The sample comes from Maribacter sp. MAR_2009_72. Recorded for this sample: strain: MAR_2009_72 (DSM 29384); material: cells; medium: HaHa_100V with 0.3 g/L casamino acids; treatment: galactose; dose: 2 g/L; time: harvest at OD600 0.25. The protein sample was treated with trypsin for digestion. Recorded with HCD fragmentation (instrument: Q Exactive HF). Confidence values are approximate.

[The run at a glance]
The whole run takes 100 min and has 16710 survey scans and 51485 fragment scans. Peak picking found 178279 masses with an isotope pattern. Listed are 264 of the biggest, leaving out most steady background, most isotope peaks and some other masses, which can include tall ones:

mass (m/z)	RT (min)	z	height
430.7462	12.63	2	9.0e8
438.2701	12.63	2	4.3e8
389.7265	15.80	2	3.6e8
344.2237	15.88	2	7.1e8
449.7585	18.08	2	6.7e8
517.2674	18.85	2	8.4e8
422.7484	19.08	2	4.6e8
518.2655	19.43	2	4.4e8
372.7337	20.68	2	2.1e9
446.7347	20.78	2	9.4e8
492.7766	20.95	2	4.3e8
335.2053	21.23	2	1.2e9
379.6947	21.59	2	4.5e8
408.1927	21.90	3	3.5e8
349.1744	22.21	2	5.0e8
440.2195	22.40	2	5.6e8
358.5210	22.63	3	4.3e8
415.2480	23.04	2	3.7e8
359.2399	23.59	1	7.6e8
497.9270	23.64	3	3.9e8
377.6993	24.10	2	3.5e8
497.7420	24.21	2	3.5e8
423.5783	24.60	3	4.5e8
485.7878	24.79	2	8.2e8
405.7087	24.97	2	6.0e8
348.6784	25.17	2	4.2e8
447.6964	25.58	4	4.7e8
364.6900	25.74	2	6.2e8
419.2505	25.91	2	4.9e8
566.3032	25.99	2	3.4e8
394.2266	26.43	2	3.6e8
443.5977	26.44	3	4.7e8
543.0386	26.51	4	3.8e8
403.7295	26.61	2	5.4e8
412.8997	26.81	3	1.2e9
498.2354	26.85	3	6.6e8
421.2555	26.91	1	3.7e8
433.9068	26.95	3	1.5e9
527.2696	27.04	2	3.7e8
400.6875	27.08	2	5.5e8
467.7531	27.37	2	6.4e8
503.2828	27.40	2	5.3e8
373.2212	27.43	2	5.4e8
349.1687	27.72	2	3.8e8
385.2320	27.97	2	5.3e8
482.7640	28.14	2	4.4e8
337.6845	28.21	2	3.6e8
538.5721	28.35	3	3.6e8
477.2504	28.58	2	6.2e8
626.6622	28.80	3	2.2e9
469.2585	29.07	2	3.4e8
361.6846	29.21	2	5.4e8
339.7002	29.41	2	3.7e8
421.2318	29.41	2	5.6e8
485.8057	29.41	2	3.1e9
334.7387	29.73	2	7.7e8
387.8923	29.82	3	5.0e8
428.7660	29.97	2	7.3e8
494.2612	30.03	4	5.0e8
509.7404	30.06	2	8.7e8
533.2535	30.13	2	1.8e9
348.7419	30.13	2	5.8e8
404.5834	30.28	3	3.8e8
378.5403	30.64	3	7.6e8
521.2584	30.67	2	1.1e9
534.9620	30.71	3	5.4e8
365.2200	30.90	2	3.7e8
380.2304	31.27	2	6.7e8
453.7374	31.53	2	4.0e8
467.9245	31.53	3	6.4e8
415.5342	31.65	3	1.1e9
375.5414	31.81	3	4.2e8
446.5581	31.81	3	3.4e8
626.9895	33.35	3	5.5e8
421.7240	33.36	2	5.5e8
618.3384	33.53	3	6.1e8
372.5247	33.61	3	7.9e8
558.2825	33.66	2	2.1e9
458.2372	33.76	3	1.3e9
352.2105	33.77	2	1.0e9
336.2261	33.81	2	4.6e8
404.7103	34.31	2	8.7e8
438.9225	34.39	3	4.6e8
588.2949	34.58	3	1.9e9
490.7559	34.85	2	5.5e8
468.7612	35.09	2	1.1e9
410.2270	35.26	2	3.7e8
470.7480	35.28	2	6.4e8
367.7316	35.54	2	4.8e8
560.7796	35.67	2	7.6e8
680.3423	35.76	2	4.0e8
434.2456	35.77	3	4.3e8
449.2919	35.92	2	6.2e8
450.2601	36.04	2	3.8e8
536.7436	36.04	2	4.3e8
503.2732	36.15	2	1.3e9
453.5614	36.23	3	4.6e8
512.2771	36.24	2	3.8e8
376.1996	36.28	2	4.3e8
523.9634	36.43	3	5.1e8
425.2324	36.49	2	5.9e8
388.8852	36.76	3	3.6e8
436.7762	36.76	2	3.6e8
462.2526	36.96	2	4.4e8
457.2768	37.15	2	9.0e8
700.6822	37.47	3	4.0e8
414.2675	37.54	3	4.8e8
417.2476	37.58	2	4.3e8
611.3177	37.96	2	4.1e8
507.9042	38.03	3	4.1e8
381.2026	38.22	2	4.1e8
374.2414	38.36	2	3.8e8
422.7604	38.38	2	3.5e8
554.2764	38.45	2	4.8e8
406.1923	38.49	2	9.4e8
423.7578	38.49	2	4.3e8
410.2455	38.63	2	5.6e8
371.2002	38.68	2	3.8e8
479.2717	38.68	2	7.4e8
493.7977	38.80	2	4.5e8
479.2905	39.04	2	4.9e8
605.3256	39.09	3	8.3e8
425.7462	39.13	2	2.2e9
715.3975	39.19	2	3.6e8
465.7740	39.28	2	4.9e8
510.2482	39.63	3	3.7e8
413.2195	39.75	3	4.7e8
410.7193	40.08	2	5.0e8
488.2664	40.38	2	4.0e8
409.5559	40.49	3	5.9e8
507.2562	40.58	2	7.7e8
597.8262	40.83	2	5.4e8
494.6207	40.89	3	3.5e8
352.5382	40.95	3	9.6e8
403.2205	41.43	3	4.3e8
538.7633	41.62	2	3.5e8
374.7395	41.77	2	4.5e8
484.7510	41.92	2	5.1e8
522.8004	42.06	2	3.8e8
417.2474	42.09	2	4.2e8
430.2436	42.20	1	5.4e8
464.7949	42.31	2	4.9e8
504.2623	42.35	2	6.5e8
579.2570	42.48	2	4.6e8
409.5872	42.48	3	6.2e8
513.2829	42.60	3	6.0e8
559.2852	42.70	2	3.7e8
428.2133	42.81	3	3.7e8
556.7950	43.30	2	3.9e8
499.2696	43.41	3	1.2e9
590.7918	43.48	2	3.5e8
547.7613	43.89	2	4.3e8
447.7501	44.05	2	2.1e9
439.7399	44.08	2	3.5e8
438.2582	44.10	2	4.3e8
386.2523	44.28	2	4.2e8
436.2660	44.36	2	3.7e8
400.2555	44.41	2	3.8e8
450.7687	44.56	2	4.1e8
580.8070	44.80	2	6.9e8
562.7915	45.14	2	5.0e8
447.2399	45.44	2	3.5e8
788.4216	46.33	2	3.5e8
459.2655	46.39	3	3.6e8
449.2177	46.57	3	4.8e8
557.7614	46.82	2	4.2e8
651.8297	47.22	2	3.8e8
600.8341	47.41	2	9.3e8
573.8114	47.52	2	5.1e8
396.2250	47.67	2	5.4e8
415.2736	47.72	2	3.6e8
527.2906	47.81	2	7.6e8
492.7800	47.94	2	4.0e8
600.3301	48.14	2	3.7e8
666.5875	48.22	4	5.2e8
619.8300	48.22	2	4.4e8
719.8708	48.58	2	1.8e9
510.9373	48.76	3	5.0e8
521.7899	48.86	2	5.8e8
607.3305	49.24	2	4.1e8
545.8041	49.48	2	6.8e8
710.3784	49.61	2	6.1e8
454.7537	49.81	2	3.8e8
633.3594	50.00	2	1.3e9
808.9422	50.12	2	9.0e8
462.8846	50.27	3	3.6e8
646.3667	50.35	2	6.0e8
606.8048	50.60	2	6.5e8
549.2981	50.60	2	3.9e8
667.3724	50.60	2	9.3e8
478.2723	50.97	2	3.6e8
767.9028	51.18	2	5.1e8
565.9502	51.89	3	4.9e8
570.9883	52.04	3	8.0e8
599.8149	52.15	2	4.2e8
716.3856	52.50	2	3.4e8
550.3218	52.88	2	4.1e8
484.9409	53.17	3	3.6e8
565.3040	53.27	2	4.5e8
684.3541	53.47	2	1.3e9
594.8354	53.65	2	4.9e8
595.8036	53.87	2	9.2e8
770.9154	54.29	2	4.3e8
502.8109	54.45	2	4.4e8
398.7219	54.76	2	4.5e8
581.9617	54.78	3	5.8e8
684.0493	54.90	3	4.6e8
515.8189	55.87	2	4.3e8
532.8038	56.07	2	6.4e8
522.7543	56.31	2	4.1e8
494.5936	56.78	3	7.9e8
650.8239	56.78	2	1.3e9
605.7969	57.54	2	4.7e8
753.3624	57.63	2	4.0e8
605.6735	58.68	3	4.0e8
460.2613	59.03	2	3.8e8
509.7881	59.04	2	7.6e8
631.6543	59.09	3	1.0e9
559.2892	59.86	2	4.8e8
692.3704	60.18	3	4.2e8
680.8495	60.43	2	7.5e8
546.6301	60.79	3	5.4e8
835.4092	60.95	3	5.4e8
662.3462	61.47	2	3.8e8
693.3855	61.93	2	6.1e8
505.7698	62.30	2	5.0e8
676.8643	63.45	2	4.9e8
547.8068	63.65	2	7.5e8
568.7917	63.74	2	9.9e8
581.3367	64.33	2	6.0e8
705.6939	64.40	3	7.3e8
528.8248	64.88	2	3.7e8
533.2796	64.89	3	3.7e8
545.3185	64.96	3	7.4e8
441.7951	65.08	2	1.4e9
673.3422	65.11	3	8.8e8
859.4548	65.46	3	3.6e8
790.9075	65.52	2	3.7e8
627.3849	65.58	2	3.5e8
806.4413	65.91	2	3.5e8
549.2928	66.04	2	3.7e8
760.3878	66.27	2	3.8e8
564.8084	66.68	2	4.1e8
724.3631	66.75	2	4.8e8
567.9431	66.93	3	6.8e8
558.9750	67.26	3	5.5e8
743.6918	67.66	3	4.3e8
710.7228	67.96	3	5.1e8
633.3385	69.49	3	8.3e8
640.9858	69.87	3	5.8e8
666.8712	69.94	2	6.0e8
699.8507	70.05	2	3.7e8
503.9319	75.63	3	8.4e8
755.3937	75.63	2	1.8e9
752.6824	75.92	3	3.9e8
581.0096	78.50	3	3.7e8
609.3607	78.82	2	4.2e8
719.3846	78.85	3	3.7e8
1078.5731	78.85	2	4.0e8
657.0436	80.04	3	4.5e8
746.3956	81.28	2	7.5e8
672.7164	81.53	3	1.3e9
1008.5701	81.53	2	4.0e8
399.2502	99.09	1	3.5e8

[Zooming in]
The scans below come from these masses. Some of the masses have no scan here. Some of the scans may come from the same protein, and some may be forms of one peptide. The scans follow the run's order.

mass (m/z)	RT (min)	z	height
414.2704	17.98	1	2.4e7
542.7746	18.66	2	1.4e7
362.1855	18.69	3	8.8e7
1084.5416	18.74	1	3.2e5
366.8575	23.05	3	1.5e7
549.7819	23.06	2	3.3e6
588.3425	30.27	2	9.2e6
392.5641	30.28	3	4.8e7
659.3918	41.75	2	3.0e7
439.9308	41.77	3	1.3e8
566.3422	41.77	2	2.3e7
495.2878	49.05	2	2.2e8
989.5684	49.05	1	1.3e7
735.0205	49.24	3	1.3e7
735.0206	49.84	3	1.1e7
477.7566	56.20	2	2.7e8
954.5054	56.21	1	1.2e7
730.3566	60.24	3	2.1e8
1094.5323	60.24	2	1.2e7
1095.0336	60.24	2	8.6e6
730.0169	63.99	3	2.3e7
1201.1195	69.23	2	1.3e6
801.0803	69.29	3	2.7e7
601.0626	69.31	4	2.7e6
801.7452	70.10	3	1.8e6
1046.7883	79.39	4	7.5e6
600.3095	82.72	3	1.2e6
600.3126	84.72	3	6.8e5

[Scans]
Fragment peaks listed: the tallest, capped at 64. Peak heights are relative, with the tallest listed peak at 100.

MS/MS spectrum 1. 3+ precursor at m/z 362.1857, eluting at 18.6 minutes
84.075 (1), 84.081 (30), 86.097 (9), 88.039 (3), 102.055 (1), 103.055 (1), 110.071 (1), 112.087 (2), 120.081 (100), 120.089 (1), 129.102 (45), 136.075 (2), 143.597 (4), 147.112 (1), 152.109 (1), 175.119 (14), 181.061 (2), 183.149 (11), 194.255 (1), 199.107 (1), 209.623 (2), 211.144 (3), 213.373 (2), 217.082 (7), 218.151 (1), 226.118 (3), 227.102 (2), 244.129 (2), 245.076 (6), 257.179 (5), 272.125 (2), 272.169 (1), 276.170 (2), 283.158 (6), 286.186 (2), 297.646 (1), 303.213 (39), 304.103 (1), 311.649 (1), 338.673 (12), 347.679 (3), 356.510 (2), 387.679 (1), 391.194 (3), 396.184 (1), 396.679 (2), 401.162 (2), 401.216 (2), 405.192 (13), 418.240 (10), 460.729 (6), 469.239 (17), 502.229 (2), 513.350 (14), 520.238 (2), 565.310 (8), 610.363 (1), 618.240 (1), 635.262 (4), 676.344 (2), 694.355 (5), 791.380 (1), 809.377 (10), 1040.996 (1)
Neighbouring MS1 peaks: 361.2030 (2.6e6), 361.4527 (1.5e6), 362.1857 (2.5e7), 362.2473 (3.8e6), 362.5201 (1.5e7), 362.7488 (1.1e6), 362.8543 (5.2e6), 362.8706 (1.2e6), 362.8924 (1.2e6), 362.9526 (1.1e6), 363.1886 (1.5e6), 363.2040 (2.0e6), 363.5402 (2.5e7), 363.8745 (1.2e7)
Fragment matches: y1 (175.119), y2 (303.213), y2^2 (152.109), y3 (418.240), y3^2 (209.623), y4 (565.310), y4^2 (283.158), y5 (694.355), y5^2 (347.679), y6 (809.377), y6^2 (405.192), y7^2 (469.239), b2 (276.170), b3 (391.194), b4 (520.238), y2-17 (286.186), y2-17^2 (143.597), y3-17 (401.216), y5-18 (676.344), y5-18^2 (338.673), y6-18^2 (396.184), y6-17^2 (396.679), y7-17^2 (460.729), b4-18 (502.229), precursor-17^3 (356.510), DE-28 internal (217.082), KD internal (244.129), DE internal (245.076), immonium K-17 (84.081), immonium D (88.039), immonium E (102.055), immonium R-17 (112.087), immonium F (120.081)
Potential peptides:
1) FKDEFDKR (almost certain)

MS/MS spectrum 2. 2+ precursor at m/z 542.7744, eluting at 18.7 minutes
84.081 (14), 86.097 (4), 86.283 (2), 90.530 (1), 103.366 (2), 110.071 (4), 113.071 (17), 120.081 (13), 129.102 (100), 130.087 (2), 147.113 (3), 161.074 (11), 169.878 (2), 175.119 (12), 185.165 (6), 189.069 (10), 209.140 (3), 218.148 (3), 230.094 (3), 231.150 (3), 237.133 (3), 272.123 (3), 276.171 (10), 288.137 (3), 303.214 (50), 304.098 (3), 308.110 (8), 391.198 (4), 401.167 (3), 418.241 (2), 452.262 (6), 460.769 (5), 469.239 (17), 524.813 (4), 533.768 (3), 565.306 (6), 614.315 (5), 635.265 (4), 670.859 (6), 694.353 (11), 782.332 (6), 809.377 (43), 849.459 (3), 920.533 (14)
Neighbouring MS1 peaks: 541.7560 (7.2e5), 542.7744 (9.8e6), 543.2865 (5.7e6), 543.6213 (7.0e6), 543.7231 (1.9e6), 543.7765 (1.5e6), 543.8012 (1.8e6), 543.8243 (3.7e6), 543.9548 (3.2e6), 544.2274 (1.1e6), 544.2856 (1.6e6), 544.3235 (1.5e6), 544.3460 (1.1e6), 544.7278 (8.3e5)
Same neutral mass as scan 1, in a different charge state and at about the same time. Shared peaks include scan 1's b3, y1, y2, y3, y4, y5, y6 and y7^2.
Fragment matches: y1 (175.119), y2 (303.214), y3 (418.241), y4 (565.306), y5 (694.353), y6 (809.377), y7^2 (469.239), b2 (276.171), b3 (391.198), b6 (782.332), precursor-18^2 (533.768), immonium K-17 (84.081), immonium F (120.081)
Potential peptides:
1) FKDEFDKR (almost certain)

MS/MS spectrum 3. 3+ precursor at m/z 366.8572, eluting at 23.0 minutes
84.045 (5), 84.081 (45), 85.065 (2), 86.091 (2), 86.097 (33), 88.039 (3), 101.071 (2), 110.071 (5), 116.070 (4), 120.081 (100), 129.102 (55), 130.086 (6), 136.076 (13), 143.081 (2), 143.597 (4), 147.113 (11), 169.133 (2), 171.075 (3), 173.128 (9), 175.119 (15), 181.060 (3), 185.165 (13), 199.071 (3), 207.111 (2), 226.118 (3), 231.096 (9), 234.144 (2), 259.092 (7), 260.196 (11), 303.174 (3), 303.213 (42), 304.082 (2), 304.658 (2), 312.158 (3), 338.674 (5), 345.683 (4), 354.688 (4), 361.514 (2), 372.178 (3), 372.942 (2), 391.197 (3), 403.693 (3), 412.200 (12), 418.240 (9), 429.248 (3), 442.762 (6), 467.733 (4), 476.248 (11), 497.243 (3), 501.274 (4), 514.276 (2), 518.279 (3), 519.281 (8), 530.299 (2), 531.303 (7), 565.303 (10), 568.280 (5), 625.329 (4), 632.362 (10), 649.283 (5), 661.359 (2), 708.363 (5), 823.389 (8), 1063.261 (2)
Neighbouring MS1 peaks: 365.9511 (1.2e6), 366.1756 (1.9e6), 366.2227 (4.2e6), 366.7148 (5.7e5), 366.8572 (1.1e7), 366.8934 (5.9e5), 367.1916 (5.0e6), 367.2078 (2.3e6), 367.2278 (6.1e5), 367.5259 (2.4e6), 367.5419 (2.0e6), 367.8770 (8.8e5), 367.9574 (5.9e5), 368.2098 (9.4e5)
Compared with scan 1, the neutral mass is about 14.01 Da heavier. Recurring here: scan 1's b3, y1, y2, y3 and y4. Moved by the same mass, divided by the ion's charge: scan 1's y5 to 708.363, y5^2 to 354.688, y6 to 823.389, y6^2 to 412.200, y7^2 to 476.248.
Fragment matches: y1 (175.119), y2 (303.213), y3 (418.240), y4 (565.303), y5 (708.363), y5^2 (354.688), y6 (823.389), y6^2 (412.200), y7^2 (476.248), b3 (391.197), y2-17^2 (143.597), y5-18^2 (345.683), y7-17^2 (467.733), DE(me)-28 internal (231.096), DE(me) internal (259.092), immonium K-17 (84.081), immonium D (88.039), immonium F (120.081)
Potential peptides:
1) FKDE(me)FDKR (highly likely)

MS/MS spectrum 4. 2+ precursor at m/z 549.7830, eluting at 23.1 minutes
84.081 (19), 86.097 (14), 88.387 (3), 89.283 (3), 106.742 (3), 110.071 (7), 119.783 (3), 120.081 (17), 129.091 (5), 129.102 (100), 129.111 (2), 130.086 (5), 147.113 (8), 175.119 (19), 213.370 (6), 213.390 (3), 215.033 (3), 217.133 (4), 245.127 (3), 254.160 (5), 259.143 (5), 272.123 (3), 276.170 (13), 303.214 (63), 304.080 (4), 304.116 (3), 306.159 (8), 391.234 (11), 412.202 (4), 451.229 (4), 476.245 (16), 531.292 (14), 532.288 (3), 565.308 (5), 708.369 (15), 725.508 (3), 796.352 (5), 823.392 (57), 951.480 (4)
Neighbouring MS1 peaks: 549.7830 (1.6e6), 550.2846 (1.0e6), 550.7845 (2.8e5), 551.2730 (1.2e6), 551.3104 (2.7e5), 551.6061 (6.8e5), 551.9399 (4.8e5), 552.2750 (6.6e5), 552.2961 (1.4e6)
Same neutral mass as scan 3, at another charge and at about the same time. Recurring here: that scan's y1, y2, y4, y5, y6, y6^2 and y7^2.
Fragment matches: y1 (175.119), y2 (303.214), y4 (565.308), y5 (708.369), y6 (823.392), y6^2 (412.202), y7 (951.480), y7^2 (476.245), b2 (276.170), b6 (796.352), b2-17 (259.143), immonium K-17 (84.081), immonium F (120.081)
Potential peptides:
1) FKDE(me)FDKR (highly likely)

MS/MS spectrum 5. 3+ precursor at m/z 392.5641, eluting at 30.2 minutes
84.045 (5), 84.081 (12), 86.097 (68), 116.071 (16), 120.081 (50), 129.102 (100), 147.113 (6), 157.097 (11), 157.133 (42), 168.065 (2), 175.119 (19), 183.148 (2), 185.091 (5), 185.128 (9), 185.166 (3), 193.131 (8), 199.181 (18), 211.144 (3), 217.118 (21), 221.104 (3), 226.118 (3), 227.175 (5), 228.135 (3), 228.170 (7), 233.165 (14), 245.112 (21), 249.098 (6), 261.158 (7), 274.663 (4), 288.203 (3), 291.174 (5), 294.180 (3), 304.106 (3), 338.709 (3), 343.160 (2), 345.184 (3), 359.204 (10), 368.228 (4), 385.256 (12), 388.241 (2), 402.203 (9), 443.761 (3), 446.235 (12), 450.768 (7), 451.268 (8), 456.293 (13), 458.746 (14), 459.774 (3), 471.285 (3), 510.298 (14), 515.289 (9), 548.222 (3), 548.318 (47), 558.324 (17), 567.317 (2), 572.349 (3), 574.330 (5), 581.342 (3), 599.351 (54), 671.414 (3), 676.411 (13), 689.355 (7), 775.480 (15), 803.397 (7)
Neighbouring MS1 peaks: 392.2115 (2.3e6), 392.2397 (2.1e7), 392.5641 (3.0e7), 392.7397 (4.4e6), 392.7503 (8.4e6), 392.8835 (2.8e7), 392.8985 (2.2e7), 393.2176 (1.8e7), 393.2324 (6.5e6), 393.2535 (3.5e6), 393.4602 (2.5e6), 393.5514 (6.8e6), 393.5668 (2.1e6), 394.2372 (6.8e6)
Fragment matches: y1 (175.119), y2 (288.203), y3 (451.268), y4 (548.318), y4^2 (274.663), y5 (676.411), y5^2 (338.709), y7^2 (459.774), y8^2 (510.298), b2 (157.097), y7-18^2 (450.768), a2 (129.102), immonium E-18 (84.045), immonium K-17 (84.081), immonium L/I (86.097)
Potential peptides:
1) GVTEIKPYLR (almost certain)
Likely also present: FLLNDKSPSR [z=3] - b2 (261.158), y3 (359.204), y4 (446.235), y5 (574.330), y6 (689.355), y7 (803.397)

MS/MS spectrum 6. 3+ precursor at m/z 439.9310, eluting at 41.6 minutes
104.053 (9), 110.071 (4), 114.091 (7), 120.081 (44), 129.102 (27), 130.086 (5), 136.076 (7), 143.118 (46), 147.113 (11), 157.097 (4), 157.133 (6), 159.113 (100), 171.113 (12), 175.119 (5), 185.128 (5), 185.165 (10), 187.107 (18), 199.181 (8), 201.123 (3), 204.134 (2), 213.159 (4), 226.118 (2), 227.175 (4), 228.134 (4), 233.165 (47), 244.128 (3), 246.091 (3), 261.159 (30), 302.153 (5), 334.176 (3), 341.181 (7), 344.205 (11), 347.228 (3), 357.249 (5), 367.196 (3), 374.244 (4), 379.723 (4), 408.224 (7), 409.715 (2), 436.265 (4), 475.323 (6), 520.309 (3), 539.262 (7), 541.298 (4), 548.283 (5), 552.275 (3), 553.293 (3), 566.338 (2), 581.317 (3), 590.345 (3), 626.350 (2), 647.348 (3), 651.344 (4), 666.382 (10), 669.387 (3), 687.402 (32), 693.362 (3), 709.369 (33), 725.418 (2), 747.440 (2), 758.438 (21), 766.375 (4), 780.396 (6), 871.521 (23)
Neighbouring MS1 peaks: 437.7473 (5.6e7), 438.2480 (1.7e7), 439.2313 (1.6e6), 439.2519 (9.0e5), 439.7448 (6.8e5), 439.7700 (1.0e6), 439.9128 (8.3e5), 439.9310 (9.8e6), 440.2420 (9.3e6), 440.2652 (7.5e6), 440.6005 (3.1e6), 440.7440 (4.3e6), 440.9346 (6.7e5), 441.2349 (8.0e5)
Fragment matches: y1 (147.113), y3 (347.228), y4 (475.323), y5 (590.345), y6 (687.402), y6^2 (344.205), y7 (758.438), y7^2 (379.723), y8 (871.521), y8^2 (436.265), y10^2 (566.338), b2 (187.107), b3 (334.176), y1-18 (129.102), y1-17 (130.086), y6-18 (669.387), a2 (159.113), IA-28 internal (157.133), IA internal (185.128), II-28 internal (199.181), TV internal (201.123), II internal (227.175), FI-28 internal (233.165), DK internal (244.128), FI internal (261.159), PDK internal (341.181), FII internal (374.244), PDKTV internal (541.298), immonium F (120.081)
Potential peptides:
1) SVFIIAPDKTVK (almost certain)
Likely also present: AVGLMFNK [z=2] - b2 (171.113), b3 (228.134), y3 (408.224), y4 (539.262), y6 (709.369)

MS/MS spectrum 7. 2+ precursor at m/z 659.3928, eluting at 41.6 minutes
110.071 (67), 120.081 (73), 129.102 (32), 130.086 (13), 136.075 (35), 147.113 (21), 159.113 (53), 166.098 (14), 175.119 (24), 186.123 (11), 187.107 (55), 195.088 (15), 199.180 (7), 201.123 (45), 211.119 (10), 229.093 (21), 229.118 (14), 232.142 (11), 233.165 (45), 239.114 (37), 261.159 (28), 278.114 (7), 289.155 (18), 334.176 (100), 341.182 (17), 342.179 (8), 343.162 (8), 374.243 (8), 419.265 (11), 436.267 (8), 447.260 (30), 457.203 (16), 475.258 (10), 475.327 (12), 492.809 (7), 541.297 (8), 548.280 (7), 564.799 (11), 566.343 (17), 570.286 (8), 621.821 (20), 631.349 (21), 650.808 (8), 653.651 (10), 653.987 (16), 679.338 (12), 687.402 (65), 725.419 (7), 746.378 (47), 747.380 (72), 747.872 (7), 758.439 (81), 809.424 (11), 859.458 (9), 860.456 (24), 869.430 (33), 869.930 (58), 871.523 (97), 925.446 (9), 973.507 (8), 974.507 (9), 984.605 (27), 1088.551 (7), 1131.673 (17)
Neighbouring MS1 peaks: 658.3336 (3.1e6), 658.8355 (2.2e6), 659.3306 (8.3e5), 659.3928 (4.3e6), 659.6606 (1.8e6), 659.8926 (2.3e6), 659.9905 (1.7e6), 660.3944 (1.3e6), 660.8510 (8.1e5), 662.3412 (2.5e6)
Same neutral mass as scan 6, at another charge and at about the same time. The peaks in common include scan 6's b3, y1, y4, y6, y7, y8, y8^2 and y10^2.
Fragment matches: y1 (147.113), y4 (475.327), y6 (687.402), y7 (758.439), y8 (871.523), y8^2 (436.267), y9 (984.605), y9^2 (492.809), y10 (1131.673), y10^2 (566.343), b2 (187.107), b3 (334.176), b4 (447.260), y1-18 (129.102), y1-17 (130.086), a2 (159.113), a4 (419.265), TV internal (201.123), FI-28 internal (233.165), FI internal (261.159), PDK internal (341.182), FII internal (374.243), PDKTV internal (541.297), immonium F (120.081)
Potential peptides:
1) SVFIIAPDKTVK (almost certain)

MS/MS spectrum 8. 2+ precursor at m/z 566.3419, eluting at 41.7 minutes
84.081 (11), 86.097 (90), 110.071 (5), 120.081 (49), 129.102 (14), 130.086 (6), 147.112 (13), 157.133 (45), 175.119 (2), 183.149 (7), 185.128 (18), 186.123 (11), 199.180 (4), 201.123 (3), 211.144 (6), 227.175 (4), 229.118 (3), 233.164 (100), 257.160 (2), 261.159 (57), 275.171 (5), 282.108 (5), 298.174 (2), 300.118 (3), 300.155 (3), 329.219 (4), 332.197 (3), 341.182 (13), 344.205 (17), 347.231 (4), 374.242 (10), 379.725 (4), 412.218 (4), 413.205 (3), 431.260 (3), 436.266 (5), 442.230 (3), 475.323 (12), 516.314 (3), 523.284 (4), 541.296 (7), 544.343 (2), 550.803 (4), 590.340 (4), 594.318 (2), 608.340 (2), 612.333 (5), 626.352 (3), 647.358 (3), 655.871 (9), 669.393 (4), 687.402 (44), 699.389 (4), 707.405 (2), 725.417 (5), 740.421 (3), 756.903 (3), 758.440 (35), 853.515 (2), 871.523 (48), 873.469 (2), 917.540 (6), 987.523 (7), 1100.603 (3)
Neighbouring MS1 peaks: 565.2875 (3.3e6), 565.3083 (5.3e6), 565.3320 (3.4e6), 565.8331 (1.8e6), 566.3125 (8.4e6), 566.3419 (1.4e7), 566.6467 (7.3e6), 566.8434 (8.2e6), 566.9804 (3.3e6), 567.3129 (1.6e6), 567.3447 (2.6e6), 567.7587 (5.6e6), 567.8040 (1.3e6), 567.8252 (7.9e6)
Relative to scan 7, the neutral mass is about 186.10 Da lighter. The two peak together, so the shorter may have broken off the longer in the ion source. Shared peaks include that scan's y1, y4, y6, y7, y8 and y8^2. Moved by the same mass: scan 7's b4 to 261.159 (b2 here).
Fragment matches: y1 (147.112), y3 (347.231), y4 (475.323), y6 (687.402), y6^2 (344.205), y7 (758.440), y7^2 (379.725), y8 (871.523), y8^2 (436.266), b2 (261.159), b3 (374.242), y1-18 (129.102), y1-17 (130.086), y3-18 (329.219), y6-18 (669.393), y7-18 (740.421), y8-18 (853.515), a2 (233.164), IA-28 internal (157.133), IA internal (185.128), II-28 internal (199.180), TV internal (201.123), II internal (227.175), PDK internal (341.182), APDK internal (412.218), PDKT internal (442.230), PDKTV internal (541.296), immonium K-17 (84.081), immonium L/I (86.097), immonium F (120.081)
Potential peptides:
1) FIIAPDKTVK (almost certain)

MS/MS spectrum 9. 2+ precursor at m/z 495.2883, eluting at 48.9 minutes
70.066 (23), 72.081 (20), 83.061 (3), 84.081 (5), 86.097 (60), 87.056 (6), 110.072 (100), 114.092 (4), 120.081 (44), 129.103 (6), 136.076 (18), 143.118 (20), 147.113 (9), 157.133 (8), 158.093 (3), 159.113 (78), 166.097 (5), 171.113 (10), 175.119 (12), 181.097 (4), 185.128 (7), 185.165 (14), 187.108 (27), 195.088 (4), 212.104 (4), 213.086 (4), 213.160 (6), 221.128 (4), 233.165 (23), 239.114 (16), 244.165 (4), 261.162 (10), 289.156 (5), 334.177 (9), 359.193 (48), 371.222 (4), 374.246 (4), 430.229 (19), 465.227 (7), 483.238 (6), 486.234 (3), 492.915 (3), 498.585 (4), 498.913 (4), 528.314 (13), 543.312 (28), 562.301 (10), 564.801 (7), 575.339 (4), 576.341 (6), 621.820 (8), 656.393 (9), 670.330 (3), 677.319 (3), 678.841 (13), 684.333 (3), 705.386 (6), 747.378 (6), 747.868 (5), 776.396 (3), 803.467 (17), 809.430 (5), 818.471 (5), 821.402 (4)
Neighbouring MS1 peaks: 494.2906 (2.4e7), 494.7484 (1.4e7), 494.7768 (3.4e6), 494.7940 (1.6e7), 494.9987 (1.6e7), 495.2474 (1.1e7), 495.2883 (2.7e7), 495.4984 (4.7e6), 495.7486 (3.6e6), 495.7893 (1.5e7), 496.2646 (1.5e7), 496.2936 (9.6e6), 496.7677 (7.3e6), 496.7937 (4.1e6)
Relative to scan 7, the neutral mass is about 328.21 Da lighter. Shared peaks include that scan's b2, b3 and y1. Moved by the same mass: scan 7's y6 to 359.193 (y3 here), y7 to 430.229 (y4 here), y8 to 543.312 (y5 here), y9 to 656.393 (y6 here), y10 to 803.467 (y7 here).
Fragment matches: y1 (147.113), y3 (359.193), y4 (430.229), y5 (543.312), y6 (656.393), y7 (803.467), b2 (187.108), b3 (334.177), y1-18 (129.103), a2 (159.113), IA-28 internal (157.133), IA internal (185.128), PD internal (213.086), FI-28 internal (233.165), FI internal (261.162), FII internal (374.246), immonium P (70.066), immonium V (72.081), immonium K-17 (84.081), immonium L/I (86.097), immonium F (120.081)
Potential peptides:
1) SVFIIAPDK (almost certain)

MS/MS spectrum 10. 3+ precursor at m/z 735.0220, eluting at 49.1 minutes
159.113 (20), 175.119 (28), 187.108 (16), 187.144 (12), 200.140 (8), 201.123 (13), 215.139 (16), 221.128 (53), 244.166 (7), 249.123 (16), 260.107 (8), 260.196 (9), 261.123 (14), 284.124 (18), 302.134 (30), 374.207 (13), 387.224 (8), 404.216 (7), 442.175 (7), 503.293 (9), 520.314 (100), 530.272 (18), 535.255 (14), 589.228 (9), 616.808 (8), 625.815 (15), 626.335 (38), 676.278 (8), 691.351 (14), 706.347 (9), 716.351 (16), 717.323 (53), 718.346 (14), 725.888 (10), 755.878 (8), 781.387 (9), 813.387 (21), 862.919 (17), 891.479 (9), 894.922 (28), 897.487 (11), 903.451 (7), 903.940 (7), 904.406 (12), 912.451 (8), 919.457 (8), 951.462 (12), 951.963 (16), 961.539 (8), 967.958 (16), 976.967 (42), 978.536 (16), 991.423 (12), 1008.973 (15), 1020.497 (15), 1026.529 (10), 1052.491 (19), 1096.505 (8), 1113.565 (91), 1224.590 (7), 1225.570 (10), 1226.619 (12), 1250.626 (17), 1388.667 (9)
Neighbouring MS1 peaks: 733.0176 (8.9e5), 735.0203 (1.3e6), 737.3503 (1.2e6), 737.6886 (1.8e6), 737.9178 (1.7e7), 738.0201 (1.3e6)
Fragment matches: y1 (175.119), y10 (1113.565), y11 (1250.626), y11^2 (625.815), y13^2 (755.878), y14^2 (813.387), y15^2 (894.922), y16^2 (951.462), y17^2 (1008.973), y18^2 (1052.491), b2 (187.108), b3 (302.134), y11-18^2 (616.808), y14-64^2 (781.387), y15-64^2 (862.919), y16-64^2 (919.457), y18-64^2 (1020.497), b3-18 (284.124), a2 (159.113), y16^2+i (951.963)
Potential peptides:
1) VSDLYDM(ox)IHPNADNNLTVR (almost certain)

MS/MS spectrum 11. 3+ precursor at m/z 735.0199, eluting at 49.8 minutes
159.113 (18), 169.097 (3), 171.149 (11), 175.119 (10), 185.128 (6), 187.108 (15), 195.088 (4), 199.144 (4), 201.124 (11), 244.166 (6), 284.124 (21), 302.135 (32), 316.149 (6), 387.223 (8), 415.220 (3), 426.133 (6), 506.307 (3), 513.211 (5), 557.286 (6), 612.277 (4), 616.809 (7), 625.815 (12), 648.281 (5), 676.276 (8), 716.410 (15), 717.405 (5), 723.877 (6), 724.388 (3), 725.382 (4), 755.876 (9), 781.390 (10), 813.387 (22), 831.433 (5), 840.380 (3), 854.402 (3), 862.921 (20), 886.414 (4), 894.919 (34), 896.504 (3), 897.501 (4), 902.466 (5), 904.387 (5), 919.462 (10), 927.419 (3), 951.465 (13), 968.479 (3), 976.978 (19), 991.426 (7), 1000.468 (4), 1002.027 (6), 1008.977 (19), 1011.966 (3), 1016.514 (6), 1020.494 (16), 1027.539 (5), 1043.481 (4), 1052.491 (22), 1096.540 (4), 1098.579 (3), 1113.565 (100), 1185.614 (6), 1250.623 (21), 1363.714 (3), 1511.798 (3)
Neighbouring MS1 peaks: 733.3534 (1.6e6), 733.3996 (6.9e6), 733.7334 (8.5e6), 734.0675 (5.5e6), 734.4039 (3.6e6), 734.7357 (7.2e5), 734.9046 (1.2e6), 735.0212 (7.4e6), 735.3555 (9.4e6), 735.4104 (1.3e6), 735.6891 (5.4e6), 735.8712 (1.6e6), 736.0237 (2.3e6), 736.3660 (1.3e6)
The same precursor as scan 10. The peaks in common include scan 10's y11, y11^2, y13^2, y14^2, y15^2, y16^2, y17^2 and y18^2.
Fragment matches: y1 (175.119), y6 (716.410), y7 (831.433), y8 (902.466), y9 (1016.514), y10 (1113.565), y10^2 (557.286), y11 (1250.623), y11^2 (625.815), y12 (1363.714), y13^2 (755.876), y14^2 (813.387), y15^2 (894.919), y16^2 (951.465), y17^2 (1008.977), y18^2 (1052.491), b2 (187.108), b3 (302.135), b4 (415.220), y10-17 (1096.540), y11-18^2 (616.809), y13-64^2 (723.877), y14-64^2 (781.390), y15-64^2 (862.921), y15-17^2 (886.414), y16-64^2 (919.462), y17-64^2 (976.978), y17-17^2 (1000.468), y18-64^2 (1020.494), y18-18^2 (1043.481), b2-18 (169.097), b3-18 (284.124), a2 (159.113), a4 (387.223), TV internal (201.124), SDL internal (316.149), YDM(ox) internal (426.133), DM(ox)IH internal (513.211)
Potential peptides:
1) VSDLYDM(ox)IHPNADNNLTVR (almost certain)

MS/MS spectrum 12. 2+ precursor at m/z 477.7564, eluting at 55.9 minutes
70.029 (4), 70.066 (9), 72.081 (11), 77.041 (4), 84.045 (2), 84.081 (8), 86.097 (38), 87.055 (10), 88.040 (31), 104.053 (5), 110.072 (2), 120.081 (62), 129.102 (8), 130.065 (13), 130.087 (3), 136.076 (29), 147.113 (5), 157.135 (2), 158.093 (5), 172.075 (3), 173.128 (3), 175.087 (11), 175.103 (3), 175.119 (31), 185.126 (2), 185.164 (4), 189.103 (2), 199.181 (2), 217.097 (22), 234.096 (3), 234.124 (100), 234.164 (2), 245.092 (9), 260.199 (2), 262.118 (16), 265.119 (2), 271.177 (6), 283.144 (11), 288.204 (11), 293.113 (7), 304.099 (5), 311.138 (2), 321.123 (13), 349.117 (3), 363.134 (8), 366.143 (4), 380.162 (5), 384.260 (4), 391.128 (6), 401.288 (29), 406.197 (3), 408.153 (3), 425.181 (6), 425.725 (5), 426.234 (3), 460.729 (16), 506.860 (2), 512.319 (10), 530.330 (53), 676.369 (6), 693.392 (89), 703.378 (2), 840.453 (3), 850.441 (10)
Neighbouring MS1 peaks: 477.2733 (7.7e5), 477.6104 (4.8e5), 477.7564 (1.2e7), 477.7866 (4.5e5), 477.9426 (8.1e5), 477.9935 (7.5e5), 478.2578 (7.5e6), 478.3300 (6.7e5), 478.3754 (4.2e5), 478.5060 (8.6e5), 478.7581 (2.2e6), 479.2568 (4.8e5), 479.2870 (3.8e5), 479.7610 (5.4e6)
Fragment matches: y1 (175.119), y2 (288.204), y3 (401.288), y4 (530.330), y5 (693.392), b2 (262.118), b3 (425.181), y1-17 (158.093), y2-17 (271.177), y3-17 (384.260), y4-18 (512.319), y5-17 (676.369), b2-17 (245.092), b3-17 (408.153), a1 (87.055), a2 (234.124), YE-28 internal (265.119), FY-28 internal (283.144), YE internal (293.113), FY internal (311.138), YEL internal (406.197), immonium E-18 (84.045), immonium L/I (86.097), immonium F (120.081), immonium Y (136.076)
Potential peptides:
1) NFYELLR (almost certain)

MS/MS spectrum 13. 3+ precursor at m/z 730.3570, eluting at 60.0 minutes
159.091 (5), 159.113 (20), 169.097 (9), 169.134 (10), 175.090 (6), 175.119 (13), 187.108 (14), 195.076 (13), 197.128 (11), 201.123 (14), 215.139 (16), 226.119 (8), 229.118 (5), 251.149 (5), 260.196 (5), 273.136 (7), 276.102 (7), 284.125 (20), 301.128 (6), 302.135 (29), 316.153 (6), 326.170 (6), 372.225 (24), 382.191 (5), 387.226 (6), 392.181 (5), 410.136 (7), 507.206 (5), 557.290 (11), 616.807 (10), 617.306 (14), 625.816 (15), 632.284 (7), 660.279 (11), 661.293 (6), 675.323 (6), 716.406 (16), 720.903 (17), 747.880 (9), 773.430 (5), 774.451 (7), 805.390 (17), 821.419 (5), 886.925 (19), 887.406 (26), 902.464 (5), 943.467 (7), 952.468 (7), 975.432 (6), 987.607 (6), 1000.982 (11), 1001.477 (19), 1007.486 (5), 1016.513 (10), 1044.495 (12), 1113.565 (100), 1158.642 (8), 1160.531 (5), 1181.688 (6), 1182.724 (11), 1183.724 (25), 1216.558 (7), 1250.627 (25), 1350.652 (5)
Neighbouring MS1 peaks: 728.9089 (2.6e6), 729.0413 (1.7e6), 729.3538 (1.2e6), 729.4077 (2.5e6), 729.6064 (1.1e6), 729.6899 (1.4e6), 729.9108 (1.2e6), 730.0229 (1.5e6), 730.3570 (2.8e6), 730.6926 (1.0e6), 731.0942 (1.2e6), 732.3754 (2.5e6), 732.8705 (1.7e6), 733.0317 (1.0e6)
Fragment matches: y1 (175.119), y6 (716.406), y8 (902.464), y9 (1016.513), y10 (1113.565), y10^2 (557.290), y11 (1250.627), y11^2 (625.816), y13^2 (747.880), y14^2 (805.390), y15^2 (886.925), y16^2 (943.467), y17^2 (1000.982), y18^2 (1044.495), b2 (187.108), b3 (302.135), y11-18^2 (616.807), y11-17^2 (617.306), b2-18 (169.097), b3-18 (284.125), a2 (159.113), LT-18 internal (197.128), TV internal (201.123), LT internal (215.139), DL internal (229.118), IH internal (251.149), SDL internal (316.153), MIH internal (382.191), DLY internal (392.181), YDM internal (410.136), DLYD internal (507.206), y17^2+i (1001.477)
Potential peptides:
1) VSDLYDMIHPNADNNLTVR via the M+2 peak (almost certain)

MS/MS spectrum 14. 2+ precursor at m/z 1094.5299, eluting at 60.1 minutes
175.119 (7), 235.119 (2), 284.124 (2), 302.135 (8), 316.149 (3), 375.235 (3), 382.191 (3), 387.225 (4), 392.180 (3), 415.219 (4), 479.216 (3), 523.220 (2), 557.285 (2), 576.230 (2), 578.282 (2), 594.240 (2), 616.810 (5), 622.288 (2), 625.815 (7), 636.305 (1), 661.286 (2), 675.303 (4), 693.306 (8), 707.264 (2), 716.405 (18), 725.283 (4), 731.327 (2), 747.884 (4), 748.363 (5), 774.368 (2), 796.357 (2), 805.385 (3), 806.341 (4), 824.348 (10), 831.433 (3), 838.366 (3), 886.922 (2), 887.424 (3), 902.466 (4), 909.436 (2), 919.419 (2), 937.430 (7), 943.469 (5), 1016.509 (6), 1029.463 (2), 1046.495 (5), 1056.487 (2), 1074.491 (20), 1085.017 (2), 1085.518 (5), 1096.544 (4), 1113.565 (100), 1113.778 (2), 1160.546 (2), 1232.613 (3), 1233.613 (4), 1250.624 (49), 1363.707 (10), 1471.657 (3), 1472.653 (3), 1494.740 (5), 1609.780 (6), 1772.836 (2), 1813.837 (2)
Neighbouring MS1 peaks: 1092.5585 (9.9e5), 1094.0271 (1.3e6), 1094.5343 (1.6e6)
Fragment matches: y1 (175.119), y3 (375.235), y6 (716.405), y7 (831.433), y8 (902.466), y9 (1016.509), y10 (1113.565), y10^2 (557.285), y11 (1250.624), y11^2 (625.815), y12 (1363.707), y13 (1494.740), y13^2 (747.884), y14 (1609.780), y14^2 (805.385), y15 (1772.836), y15^2 (886.922), y16^2 (943.469), b3 (302.135), b4 (415.219), b5 (578.282), b6 (693.306), b7 (824.348), b8 (937.430), b9 (1074.491), b13 (1471.657), y10-17 (1096.544), y11-18 (1232.613), y11-18^2 (616.810), b3-18 (284.124), b6-18 (675.303), b7-18 (806.341), b8-18 (919.419), b9-18 (1056.487), a4 (387.225), a7 (796.357), a8 (909.436), a9 (1046.495), precursor-18^2 (1085.017), precursor-17^2 (1085.518), HP internal (235.119), SDL internal (316.149), MIH internal (382.191), DLY internal (392.180), SDLY internal (479.216), LYDM internal (523.220), y15^2+i (887.424), y11-18+i (1233.613), b13+i (1472.653)
Potential peptides:
1) VSDLYDMIHPNADNNLTVR via the M+1 peak (almost certain)

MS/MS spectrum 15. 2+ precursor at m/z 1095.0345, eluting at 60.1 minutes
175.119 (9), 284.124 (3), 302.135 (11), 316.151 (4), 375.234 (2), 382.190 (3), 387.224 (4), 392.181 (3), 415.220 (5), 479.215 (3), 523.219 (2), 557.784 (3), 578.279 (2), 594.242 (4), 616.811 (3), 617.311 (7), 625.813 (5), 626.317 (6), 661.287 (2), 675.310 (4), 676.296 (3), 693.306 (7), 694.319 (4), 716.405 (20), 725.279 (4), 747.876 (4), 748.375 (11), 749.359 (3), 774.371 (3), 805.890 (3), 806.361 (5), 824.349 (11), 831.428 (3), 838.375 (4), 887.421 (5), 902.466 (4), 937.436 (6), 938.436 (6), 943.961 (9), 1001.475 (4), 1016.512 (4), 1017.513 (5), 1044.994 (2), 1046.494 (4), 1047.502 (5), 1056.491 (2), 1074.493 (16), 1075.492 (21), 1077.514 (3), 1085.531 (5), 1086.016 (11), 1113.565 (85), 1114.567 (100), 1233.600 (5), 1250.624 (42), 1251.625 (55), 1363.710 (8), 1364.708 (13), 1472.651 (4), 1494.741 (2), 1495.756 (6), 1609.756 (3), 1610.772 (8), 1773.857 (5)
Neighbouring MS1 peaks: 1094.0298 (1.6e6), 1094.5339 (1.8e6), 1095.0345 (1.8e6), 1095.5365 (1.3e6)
Fragment matches: y1 (175.119), y3 (375.234), y6 (716.405), y7 (831.428), y8 (902.466), y9 (1017.513), y10 (1114.567), y10^2 (557.784), y11 (1251.625), y11^2 (626.317), y12 (1364.708), y13 (1495.756), y13^2 (748.375), y14 (1610.772), y14^2 (805.890), y15 (1773.857), y15^2 (887.421), y16^2 (943.961), y17^2 (1001.475), y18^2 (1044.994), b3 (302.135), b4 (415.220), b5 (578.279), b6 (693.306), b7 (824.349), b8 (937.436), b9 (1074.493), b13 (1472.651), y11-18 (1233.600), y11-18^2 (617.311), b3-18 (284.124), b6-18 (675.310), b9-18 (1056.491), a4 (387.224), precursor-18^2 (1085.531), precursor-17^2 (1086.016), SDL internal (316.151), DLY internal (392.181), SDLY internal (479.215), b8+i (938.436), b9+i (1075.492)
Potential peptides:
1) VSDLYDMIHPN(deam)ADNNLTVR via the M+1 peak (more likely than not)
2) VSDLYDMIHPNADNNLTVR via the M+2 peak (less likely)
The 1 Da shift has two readings: isotope or deamidation.

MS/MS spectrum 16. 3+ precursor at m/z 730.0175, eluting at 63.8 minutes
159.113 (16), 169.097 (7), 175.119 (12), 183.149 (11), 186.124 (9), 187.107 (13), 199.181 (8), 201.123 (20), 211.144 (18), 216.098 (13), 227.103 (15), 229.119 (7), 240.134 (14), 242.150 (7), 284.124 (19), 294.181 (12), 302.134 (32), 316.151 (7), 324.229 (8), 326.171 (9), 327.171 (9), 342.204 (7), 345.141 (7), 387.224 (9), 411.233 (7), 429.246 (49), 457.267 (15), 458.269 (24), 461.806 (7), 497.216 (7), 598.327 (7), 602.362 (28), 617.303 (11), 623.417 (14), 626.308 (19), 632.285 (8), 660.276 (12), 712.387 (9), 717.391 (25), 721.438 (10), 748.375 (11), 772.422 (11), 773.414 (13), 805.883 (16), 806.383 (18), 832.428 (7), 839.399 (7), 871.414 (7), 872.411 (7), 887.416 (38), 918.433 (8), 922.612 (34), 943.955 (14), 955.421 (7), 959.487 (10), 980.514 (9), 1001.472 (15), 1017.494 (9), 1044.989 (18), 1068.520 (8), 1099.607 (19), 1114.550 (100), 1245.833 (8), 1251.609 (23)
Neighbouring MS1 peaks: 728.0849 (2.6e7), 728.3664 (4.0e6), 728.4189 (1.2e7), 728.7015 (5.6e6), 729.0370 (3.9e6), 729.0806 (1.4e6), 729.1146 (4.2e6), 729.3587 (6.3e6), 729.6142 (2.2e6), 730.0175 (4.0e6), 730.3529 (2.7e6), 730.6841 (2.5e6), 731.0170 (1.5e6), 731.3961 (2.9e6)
Against scan 11, this peptide measures about 15.01 Da lighter. Shared peaks include scan 11's b2, b3 and y1. Moved by the same mass, divided by the ion's charge: that scan's y13^2 to 748.375, y14^2 to 805.883, y15^2 to 887.416, y16^2 to 943.955, y17^2 to 1001.472.
Fragment matches: y1 (175.119), y5 (602.362), y6 (717.391), y9 (1017.494), y10 (1114.550), y11 (1251.609), y11^2 (626.308), y13^2 (748.375), y14^2 (805.883), y15^2 (887.416), y16^2 (943.955), y17^2 (1001.472), y18^2 (1044.989), b2 (187.107), b3 (302.134), y11-18^2 (617.303), b2-18 (169.097), b3-18 (284.124), a2 (159.113), TV internal (201.123), DL internal (229.119), SDL internal (316.151), DMIH internal (497.216), y14^2+i (806.383)
Potential peptides:
1) VSDLYDMIHPNADN(deam)NLTVR (highly likely)

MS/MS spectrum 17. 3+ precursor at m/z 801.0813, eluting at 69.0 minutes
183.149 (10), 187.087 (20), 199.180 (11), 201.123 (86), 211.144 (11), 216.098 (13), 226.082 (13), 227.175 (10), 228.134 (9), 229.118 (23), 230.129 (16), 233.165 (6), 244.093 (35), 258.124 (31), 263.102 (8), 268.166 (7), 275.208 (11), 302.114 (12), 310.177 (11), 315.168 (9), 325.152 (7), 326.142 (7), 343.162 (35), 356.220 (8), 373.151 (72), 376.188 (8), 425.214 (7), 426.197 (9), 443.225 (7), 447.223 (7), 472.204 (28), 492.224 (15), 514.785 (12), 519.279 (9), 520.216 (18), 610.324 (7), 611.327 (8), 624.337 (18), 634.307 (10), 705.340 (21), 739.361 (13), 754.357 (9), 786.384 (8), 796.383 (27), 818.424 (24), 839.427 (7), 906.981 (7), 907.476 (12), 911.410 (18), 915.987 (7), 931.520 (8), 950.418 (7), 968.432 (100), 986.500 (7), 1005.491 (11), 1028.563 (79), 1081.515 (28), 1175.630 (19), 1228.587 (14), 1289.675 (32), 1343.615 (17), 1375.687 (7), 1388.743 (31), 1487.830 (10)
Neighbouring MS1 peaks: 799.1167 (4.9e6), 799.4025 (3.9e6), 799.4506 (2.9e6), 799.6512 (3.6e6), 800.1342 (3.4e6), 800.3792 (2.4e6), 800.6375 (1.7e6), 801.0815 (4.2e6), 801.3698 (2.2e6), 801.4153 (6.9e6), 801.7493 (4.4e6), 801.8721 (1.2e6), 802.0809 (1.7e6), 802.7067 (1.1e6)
Fragment matches: y2 (275.208), y4 (519.279), y5 (634.307), y6 (705.340), y7 (818.424), y9 (1028.563), y9^2 (514.785), y10 (1175.630), y11 (1289.675), y12 (1388.743), y16^2 (915.987), b2 (229.118), b3 (343.162), b4 (472.204), y16-18^2 (906.981), y16-17^2 (907.476), b3-18 (325.152), a2 (201.123), a3 (315.168), PI-28 internal (183.149), II-28 internal (199.180), PI internal (211.144), NT internal (216.098), NE-18 internal (226.082), II internal (227.175), IN internal (228.134), NE internal (244.093), VQNT internal (443.225)
Potential peptides:
1) DINEVQNTVVNFPIIADEDKK (almost certain)

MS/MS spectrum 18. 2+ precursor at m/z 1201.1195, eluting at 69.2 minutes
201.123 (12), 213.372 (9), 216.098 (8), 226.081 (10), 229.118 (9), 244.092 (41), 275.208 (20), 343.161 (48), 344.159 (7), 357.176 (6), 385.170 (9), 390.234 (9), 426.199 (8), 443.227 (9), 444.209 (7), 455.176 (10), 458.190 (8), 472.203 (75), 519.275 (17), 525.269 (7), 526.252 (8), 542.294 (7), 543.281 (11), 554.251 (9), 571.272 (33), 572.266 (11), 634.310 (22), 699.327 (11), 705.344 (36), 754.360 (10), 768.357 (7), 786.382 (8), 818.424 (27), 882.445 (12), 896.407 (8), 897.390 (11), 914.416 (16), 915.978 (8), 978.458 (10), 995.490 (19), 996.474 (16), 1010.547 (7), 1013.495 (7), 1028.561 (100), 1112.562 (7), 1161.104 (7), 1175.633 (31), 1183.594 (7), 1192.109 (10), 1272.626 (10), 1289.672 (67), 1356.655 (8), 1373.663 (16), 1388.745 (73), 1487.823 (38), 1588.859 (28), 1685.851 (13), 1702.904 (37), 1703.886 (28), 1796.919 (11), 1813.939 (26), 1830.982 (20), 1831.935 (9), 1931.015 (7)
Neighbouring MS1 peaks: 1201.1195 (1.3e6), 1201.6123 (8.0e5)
Same neutral mass as scan 17, in a different charge state and at about the same time. Shared peaks include that scan's y5, y6, y7, y9, y10, y11, y12 and y16^2.
Fragment matches: y2 (275.208), y3 (390.234), y4 (519.275), y5 (634.310), y6 (705.344), y7 (818.424), y9 (1028.561), y10 (1175.633), y11 (1289.672), y12 (1388.745), y13 (1487.823), y14 (1588.859), y15 (1702.904), y16 (1830.982), y16^2 (915.978), b2 (229.118), b3 (343.161), b4 (472.203), b5 (571.272), b6 (699.327), b8 (914.416), b9 (1013.495), b10 (1112.562), b12 (1373.663), y9-18 (1010.547), y15-17 (1685.851), y16-17 (1813.939), b4-17 (455.176), b5-17 (554.251), b8-18 (896.407), b8-17 (897.390), b9-18 (995.490), b9-17 (996.474), b12-17 (1356.655), a2 (201.123), a4 (444.209), a5 (543.281), precursor-18^2 (1192.109), NT internal (216.098), NE-18 internal (226.081), NE internal (244.092), QNT internal (344.159), INE internal (357.176), VQNT internal (443.227)
Potential peptides:
1) DINEVQNTVVNFPIIADEDKK (almost certain)

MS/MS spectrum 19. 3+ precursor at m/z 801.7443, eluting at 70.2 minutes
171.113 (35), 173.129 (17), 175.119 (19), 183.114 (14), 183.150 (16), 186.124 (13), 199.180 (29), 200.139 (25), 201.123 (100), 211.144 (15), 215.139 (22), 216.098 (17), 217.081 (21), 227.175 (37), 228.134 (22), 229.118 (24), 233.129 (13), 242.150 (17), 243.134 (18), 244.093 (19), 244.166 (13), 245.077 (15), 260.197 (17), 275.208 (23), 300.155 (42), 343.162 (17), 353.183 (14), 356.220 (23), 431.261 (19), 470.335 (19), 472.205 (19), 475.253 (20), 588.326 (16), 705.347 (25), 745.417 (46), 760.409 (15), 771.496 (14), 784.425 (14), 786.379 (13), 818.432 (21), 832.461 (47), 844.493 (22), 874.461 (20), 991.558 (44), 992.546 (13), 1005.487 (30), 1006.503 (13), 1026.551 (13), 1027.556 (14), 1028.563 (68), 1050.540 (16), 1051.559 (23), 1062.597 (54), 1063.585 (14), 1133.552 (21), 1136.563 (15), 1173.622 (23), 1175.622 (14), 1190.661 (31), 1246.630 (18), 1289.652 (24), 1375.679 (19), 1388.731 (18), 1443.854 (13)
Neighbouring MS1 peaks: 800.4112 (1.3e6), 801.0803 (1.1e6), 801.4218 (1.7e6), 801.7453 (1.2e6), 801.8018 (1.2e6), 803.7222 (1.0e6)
Fragment matches: y2 (275.208), y6 (705.347), y7 (818.432), y9 (1028.563), y10 (1175.622), y10^2 (588.326), y11 (1289.652), y12 (1388.731), b2 (229.118), b3 (343.162), b4 (472.205), a2 (201.123), IAD internal (300.155)
Potential peptides:
1) DINEVQNTTVNFPIIADEDKK (highly likely)

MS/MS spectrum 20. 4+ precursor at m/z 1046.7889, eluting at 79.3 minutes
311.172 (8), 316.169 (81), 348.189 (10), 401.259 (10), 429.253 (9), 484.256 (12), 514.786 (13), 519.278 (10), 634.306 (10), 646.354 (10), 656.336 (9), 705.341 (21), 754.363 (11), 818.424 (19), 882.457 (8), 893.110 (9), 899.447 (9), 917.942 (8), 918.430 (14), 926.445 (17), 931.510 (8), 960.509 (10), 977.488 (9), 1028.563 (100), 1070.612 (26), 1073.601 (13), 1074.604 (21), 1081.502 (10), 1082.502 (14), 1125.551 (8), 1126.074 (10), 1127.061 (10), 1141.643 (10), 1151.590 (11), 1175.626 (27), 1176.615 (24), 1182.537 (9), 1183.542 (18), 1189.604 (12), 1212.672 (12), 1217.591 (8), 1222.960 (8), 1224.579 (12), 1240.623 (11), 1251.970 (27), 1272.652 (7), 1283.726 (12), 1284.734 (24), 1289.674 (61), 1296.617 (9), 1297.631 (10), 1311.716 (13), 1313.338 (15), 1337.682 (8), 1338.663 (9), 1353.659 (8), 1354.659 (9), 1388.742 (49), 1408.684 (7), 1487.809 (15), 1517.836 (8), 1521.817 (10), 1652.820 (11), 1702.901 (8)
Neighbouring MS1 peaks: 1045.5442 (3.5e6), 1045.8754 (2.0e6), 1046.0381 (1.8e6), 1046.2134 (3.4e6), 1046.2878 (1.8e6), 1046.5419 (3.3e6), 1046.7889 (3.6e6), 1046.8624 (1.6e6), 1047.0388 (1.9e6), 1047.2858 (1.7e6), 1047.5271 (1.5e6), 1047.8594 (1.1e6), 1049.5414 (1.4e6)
Fragment matches: y4 (519.278), y5 (634.306), y6 (705.341), y7 (818.424), y8 (931.510), y8^3 (311.172), y9 (1028.563), y9^2 (514.786), y10 (1175.626), y11 (1289.674), y12 (1388.742), y13 (1487.809), y15 (1702.901), y31^3 (1151.590), y33^3 (1222.960), y34^3 (1251.970), y36^3 (1313.338), b3 (316.169), b4 (429.253), b14 (1353.659), b16 (1652.820), b21^2 (1127.061), b23^2 (1240.623), b24^2 (1297.631), y11-17 (1272.652), a4 (401.259), b14+i (1354.659)
Potential peptides:
1) MIALSVDGAASHAEWIKDIN(deam)EVQNTVVNFPIIADEDKK via the M+2 peak (less likely)
2) MIALSVDGAASHAEWIKDINEVQNTVVNFPIIADEDKK via the M+3 peak (less likely)
3) MLALSVDGAASHAEWIKDINEVQNTVVNFPIIADEDKK via the M+3 peak (less likely)

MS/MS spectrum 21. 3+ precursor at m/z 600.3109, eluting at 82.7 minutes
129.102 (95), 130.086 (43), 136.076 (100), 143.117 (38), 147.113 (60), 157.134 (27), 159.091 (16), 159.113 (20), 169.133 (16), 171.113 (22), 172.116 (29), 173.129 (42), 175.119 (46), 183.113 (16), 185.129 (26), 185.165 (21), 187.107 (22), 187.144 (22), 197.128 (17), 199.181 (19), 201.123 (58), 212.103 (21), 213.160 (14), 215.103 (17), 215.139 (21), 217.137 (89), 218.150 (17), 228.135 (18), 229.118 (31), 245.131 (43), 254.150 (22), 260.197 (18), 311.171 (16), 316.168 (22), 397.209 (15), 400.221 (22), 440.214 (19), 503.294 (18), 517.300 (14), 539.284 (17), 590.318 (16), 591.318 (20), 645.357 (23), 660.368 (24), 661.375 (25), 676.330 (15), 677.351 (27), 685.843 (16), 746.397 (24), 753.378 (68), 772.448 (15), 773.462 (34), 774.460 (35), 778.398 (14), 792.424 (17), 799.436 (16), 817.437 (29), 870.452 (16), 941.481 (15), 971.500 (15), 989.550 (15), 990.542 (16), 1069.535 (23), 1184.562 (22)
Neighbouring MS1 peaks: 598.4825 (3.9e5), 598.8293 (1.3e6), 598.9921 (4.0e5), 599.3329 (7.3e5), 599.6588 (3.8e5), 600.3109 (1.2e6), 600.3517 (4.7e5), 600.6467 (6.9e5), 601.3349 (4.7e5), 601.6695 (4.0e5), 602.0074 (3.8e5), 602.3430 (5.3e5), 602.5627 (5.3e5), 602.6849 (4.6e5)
Fragment matches: y1 (147.113), y2 (260.197), y7 (870.452), y8 (941.481), y10 (1069.535), y11 (1184.562), y13^2 (685.843), b2 (245.131), b3 (316.168), y1-18 (129.102), y1-17 (130.086), a2 (217.137), immonium W (159.091)
Potential peptides:
1) MIALSVDGAASHAEWIK (more likely than not)
2) MLALSVDGAASHAEWIK (less likely)
The I/L forms fit the peaks equally well.

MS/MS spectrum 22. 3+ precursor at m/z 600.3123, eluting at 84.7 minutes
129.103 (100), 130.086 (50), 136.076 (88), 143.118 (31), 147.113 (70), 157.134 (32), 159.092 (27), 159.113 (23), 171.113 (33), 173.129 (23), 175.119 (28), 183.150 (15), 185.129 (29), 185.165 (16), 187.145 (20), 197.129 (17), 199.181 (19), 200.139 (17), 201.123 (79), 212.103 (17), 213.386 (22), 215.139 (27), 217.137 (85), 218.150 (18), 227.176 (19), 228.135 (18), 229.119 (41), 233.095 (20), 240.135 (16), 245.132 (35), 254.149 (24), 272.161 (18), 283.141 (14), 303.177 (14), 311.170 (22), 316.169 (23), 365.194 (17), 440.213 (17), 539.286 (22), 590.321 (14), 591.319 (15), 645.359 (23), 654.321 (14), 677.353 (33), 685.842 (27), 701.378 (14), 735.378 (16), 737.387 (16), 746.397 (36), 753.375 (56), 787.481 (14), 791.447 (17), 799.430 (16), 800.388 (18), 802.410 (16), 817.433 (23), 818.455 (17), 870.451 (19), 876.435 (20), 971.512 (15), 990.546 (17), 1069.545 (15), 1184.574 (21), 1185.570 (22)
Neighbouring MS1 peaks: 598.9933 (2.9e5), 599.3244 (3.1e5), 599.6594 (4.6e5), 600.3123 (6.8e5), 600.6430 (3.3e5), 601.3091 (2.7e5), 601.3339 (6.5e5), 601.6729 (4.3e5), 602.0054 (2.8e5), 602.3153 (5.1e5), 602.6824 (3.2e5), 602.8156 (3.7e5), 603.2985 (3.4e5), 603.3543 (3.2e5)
Fragment matches: y1 (147.113), y7 (870.451), y10 (1069.545), y11 (1184.574), y13^2 (685.842), b2 (245.132), b3 (316.169), y1-18 (129.103), y1-17 (130.086), a2 (217.137), ALS-18 internal (254.149), ALS internal (272.161), immonium W (159.092), y11+i (1185.570)
Potential peptides:
1) MIALSVDGAASHAEWIK (more likely than not)
2) MLALSVDGAASHAEWIK (less likely)
The I/L forms fit the peaks equally well.
Likely also present: VPNVEVDVEATQEAVAK [z=3] - b2 (197.129), y2 (218.150), b3 (311.170), b5 (539.286), y6 (645.359), b7 (753.375)

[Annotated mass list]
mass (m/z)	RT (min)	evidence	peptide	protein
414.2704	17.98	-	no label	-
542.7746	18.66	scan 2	FKDEFDKR	Alkyl hydroperoxide reductase subunit AhpC (Peroxiredoxin) (A0ABY0UM55)
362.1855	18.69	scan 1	FKDEFDKR	Alkyl hydroperoxide reductase subunit AhpC (Peroxiredoxin) (A0ABY0UM55)
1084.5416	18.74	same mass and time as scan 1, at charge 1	FKDEFDKR	Alkyl hydroperoxide reductase subunit AhpC (Peroxiredoxin) (A0ABY0UM55)
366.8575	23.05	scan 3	FKDE(me)FDKR	Alkyl hydroperoxide reductase subunit AhpC (Peroxiredoxin) (A0ABY0UM55)
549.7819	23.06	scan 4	FKDE(me)FDKR	Alkyl hydroperoxide reductase subunit AhpC (Peroxiredoxin) (A0ABY0UM55)
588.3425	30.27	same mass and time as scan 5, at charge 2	GVTEIKPYLR	Alkyl hydroperoxide reductase subunit AhpC (Peroxiredoxin) (A0ABY0UM55)
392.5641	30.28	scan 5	GVTEIKPYLR	Alkyl hydroperoxide reductase subunit AhpC (Peroxiredoxin) (A0ABY0UM55)
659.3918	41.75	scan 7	SVFIIAPDKTVK	Alkyl hydroperoxide reductase subunit AhpC (Peroxiredoxin) (A0ABY0UM55)
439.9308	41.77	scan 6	SVFIIAPDKTVK	Alkyl hydroperoxide reductase subunit AhpC (Peroxiredoxin) (A0ABY0UM55)
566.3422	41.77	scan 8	FIIAPDKTVK	Alkyl hydroperoxide reductase subunit AhpC (Peroxiredoxin) (A0ABY0UM55)
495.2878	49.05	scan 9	SVFIIAPDK	Alkyl hydroperoxide reductase subunit AhpC (Peroxiredoxin) (A0ABY0UM55)
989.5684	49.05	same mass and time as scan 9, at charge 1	SVFIIAPDK	Alkyl hydroperoxide reductase subunit AhpC (Peroxiredoxin) (A0ABY0UM55)
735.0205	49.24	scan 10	VSDLYDM(ox)IHPNADNNLTVR	Alkyl hydroperoxide reductase subunit AhpC (Peroxiredoxin) (A0ABY0UM55)
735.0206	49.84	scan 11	VSDLYDM(ox)IHPNADNNLTVR	Alkyl hydroperoxide reductase subunit AhpC (Peroxiredoxin) (A0ABY0UM55)
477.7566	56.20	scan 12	NFYELLR	Alkyl hydroperoxide reductase subunit AhpC (Peroxiredoxin) (A0ABY0UM55)
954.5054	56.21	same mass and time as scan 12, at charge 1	NFYELLR	Alkyl hydroperoxide reductase subunit AhpC (Peroxiredoxin) (A0ABY0UM55)
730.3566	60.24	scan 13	VSDLYDMIHPNADNNLTVR via the M+2 peak	Alkyl hydroperoxide reductase subunit AhpC (Peroxiredoxin) (A0ABY0UM55)
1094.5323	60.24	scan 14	VSDLYDMIHPNADNNLTVR via the M+1 peak	Alkyl hydroperoxide reductase subunit AhpC (Peroxiredoxin) (A0ABY0UM55)
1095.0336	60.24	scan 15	VSDLYDMIHPN(deam)ADNNLTVR via the M+1 peak (uncertain)	Alkyl hydroperoxide reductase subunit AhpC (Peroxiredoxin) (A0ABY0UM55)
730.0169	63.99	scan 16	VSDLYDMIHPNADN(deam)NLTVR	Alkyl hydroperoxide reductase subunit AhpC (Peroxiredoxin) (A0ABY0UM55)
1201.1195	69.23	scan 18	DINEVQNTVVNFPIIADEDKK	Alkyl hydroperoxide reductase subunit AhpC (Peroxiredoxin) (A0ABY0UM55)
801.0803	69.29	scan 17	DINEVQNTVVNFPIIADEDKK	Alkyl hydroperoxide reductase subunit AhpC (Peroxiredoxin) (A0ABY0UM55)
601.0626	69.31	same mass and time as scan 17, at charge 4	DINEVQNTVVNFPIIADEDKK	Alkyl hydroperoxide reductase subunit AhpC (Peroxiredoxin) (A0ABY0UM55)
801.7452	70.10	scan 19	DINEVQNTTVNFPIIADEDKK	a variant or close relative of Alkyl hydroperoxide reductase subunit AhpC (Peroxiredoxin) (A0ABY0UM55)
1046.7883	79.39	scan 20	MIALSVDGAASHAEWIKDIN(deam)EVQNTVVNFPIIADEDKK via the M+2 peak (I or L uncertain)	Alkyl hydroperoxide reductase subunit AhpC (Peroxiredoxin) (A0ABY0UM55)
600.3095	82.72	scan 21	MIALSVDGAASHAEWIK (I or L uncertain)	Alkyl hydroperoxide reductase subunit AhpC (Peroxiredoxin) (A0ABY0UM55)
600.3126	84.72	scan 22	MIALSVDGAASHAEWIK (I or L uncertain)	Alkyl hydroperoxide reductase subunit AhpC (Peroxiredoxin) (A0ABY0UM55)

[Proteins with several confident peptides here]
- Scans 1, 2, 3, 4, 5, 6, 7, 8, 9, 10, 11, 12, 13, 14, 15, 16, 17, 18, 19, 20, 21 and 22: 11 peptides of Alkyl hydroperoxide reductase subunit AhpC (Peroxiredoxin) (SAMN05192545_2295, A0ABY0UM55, Maribacter dokdonensis) or of its close relatives.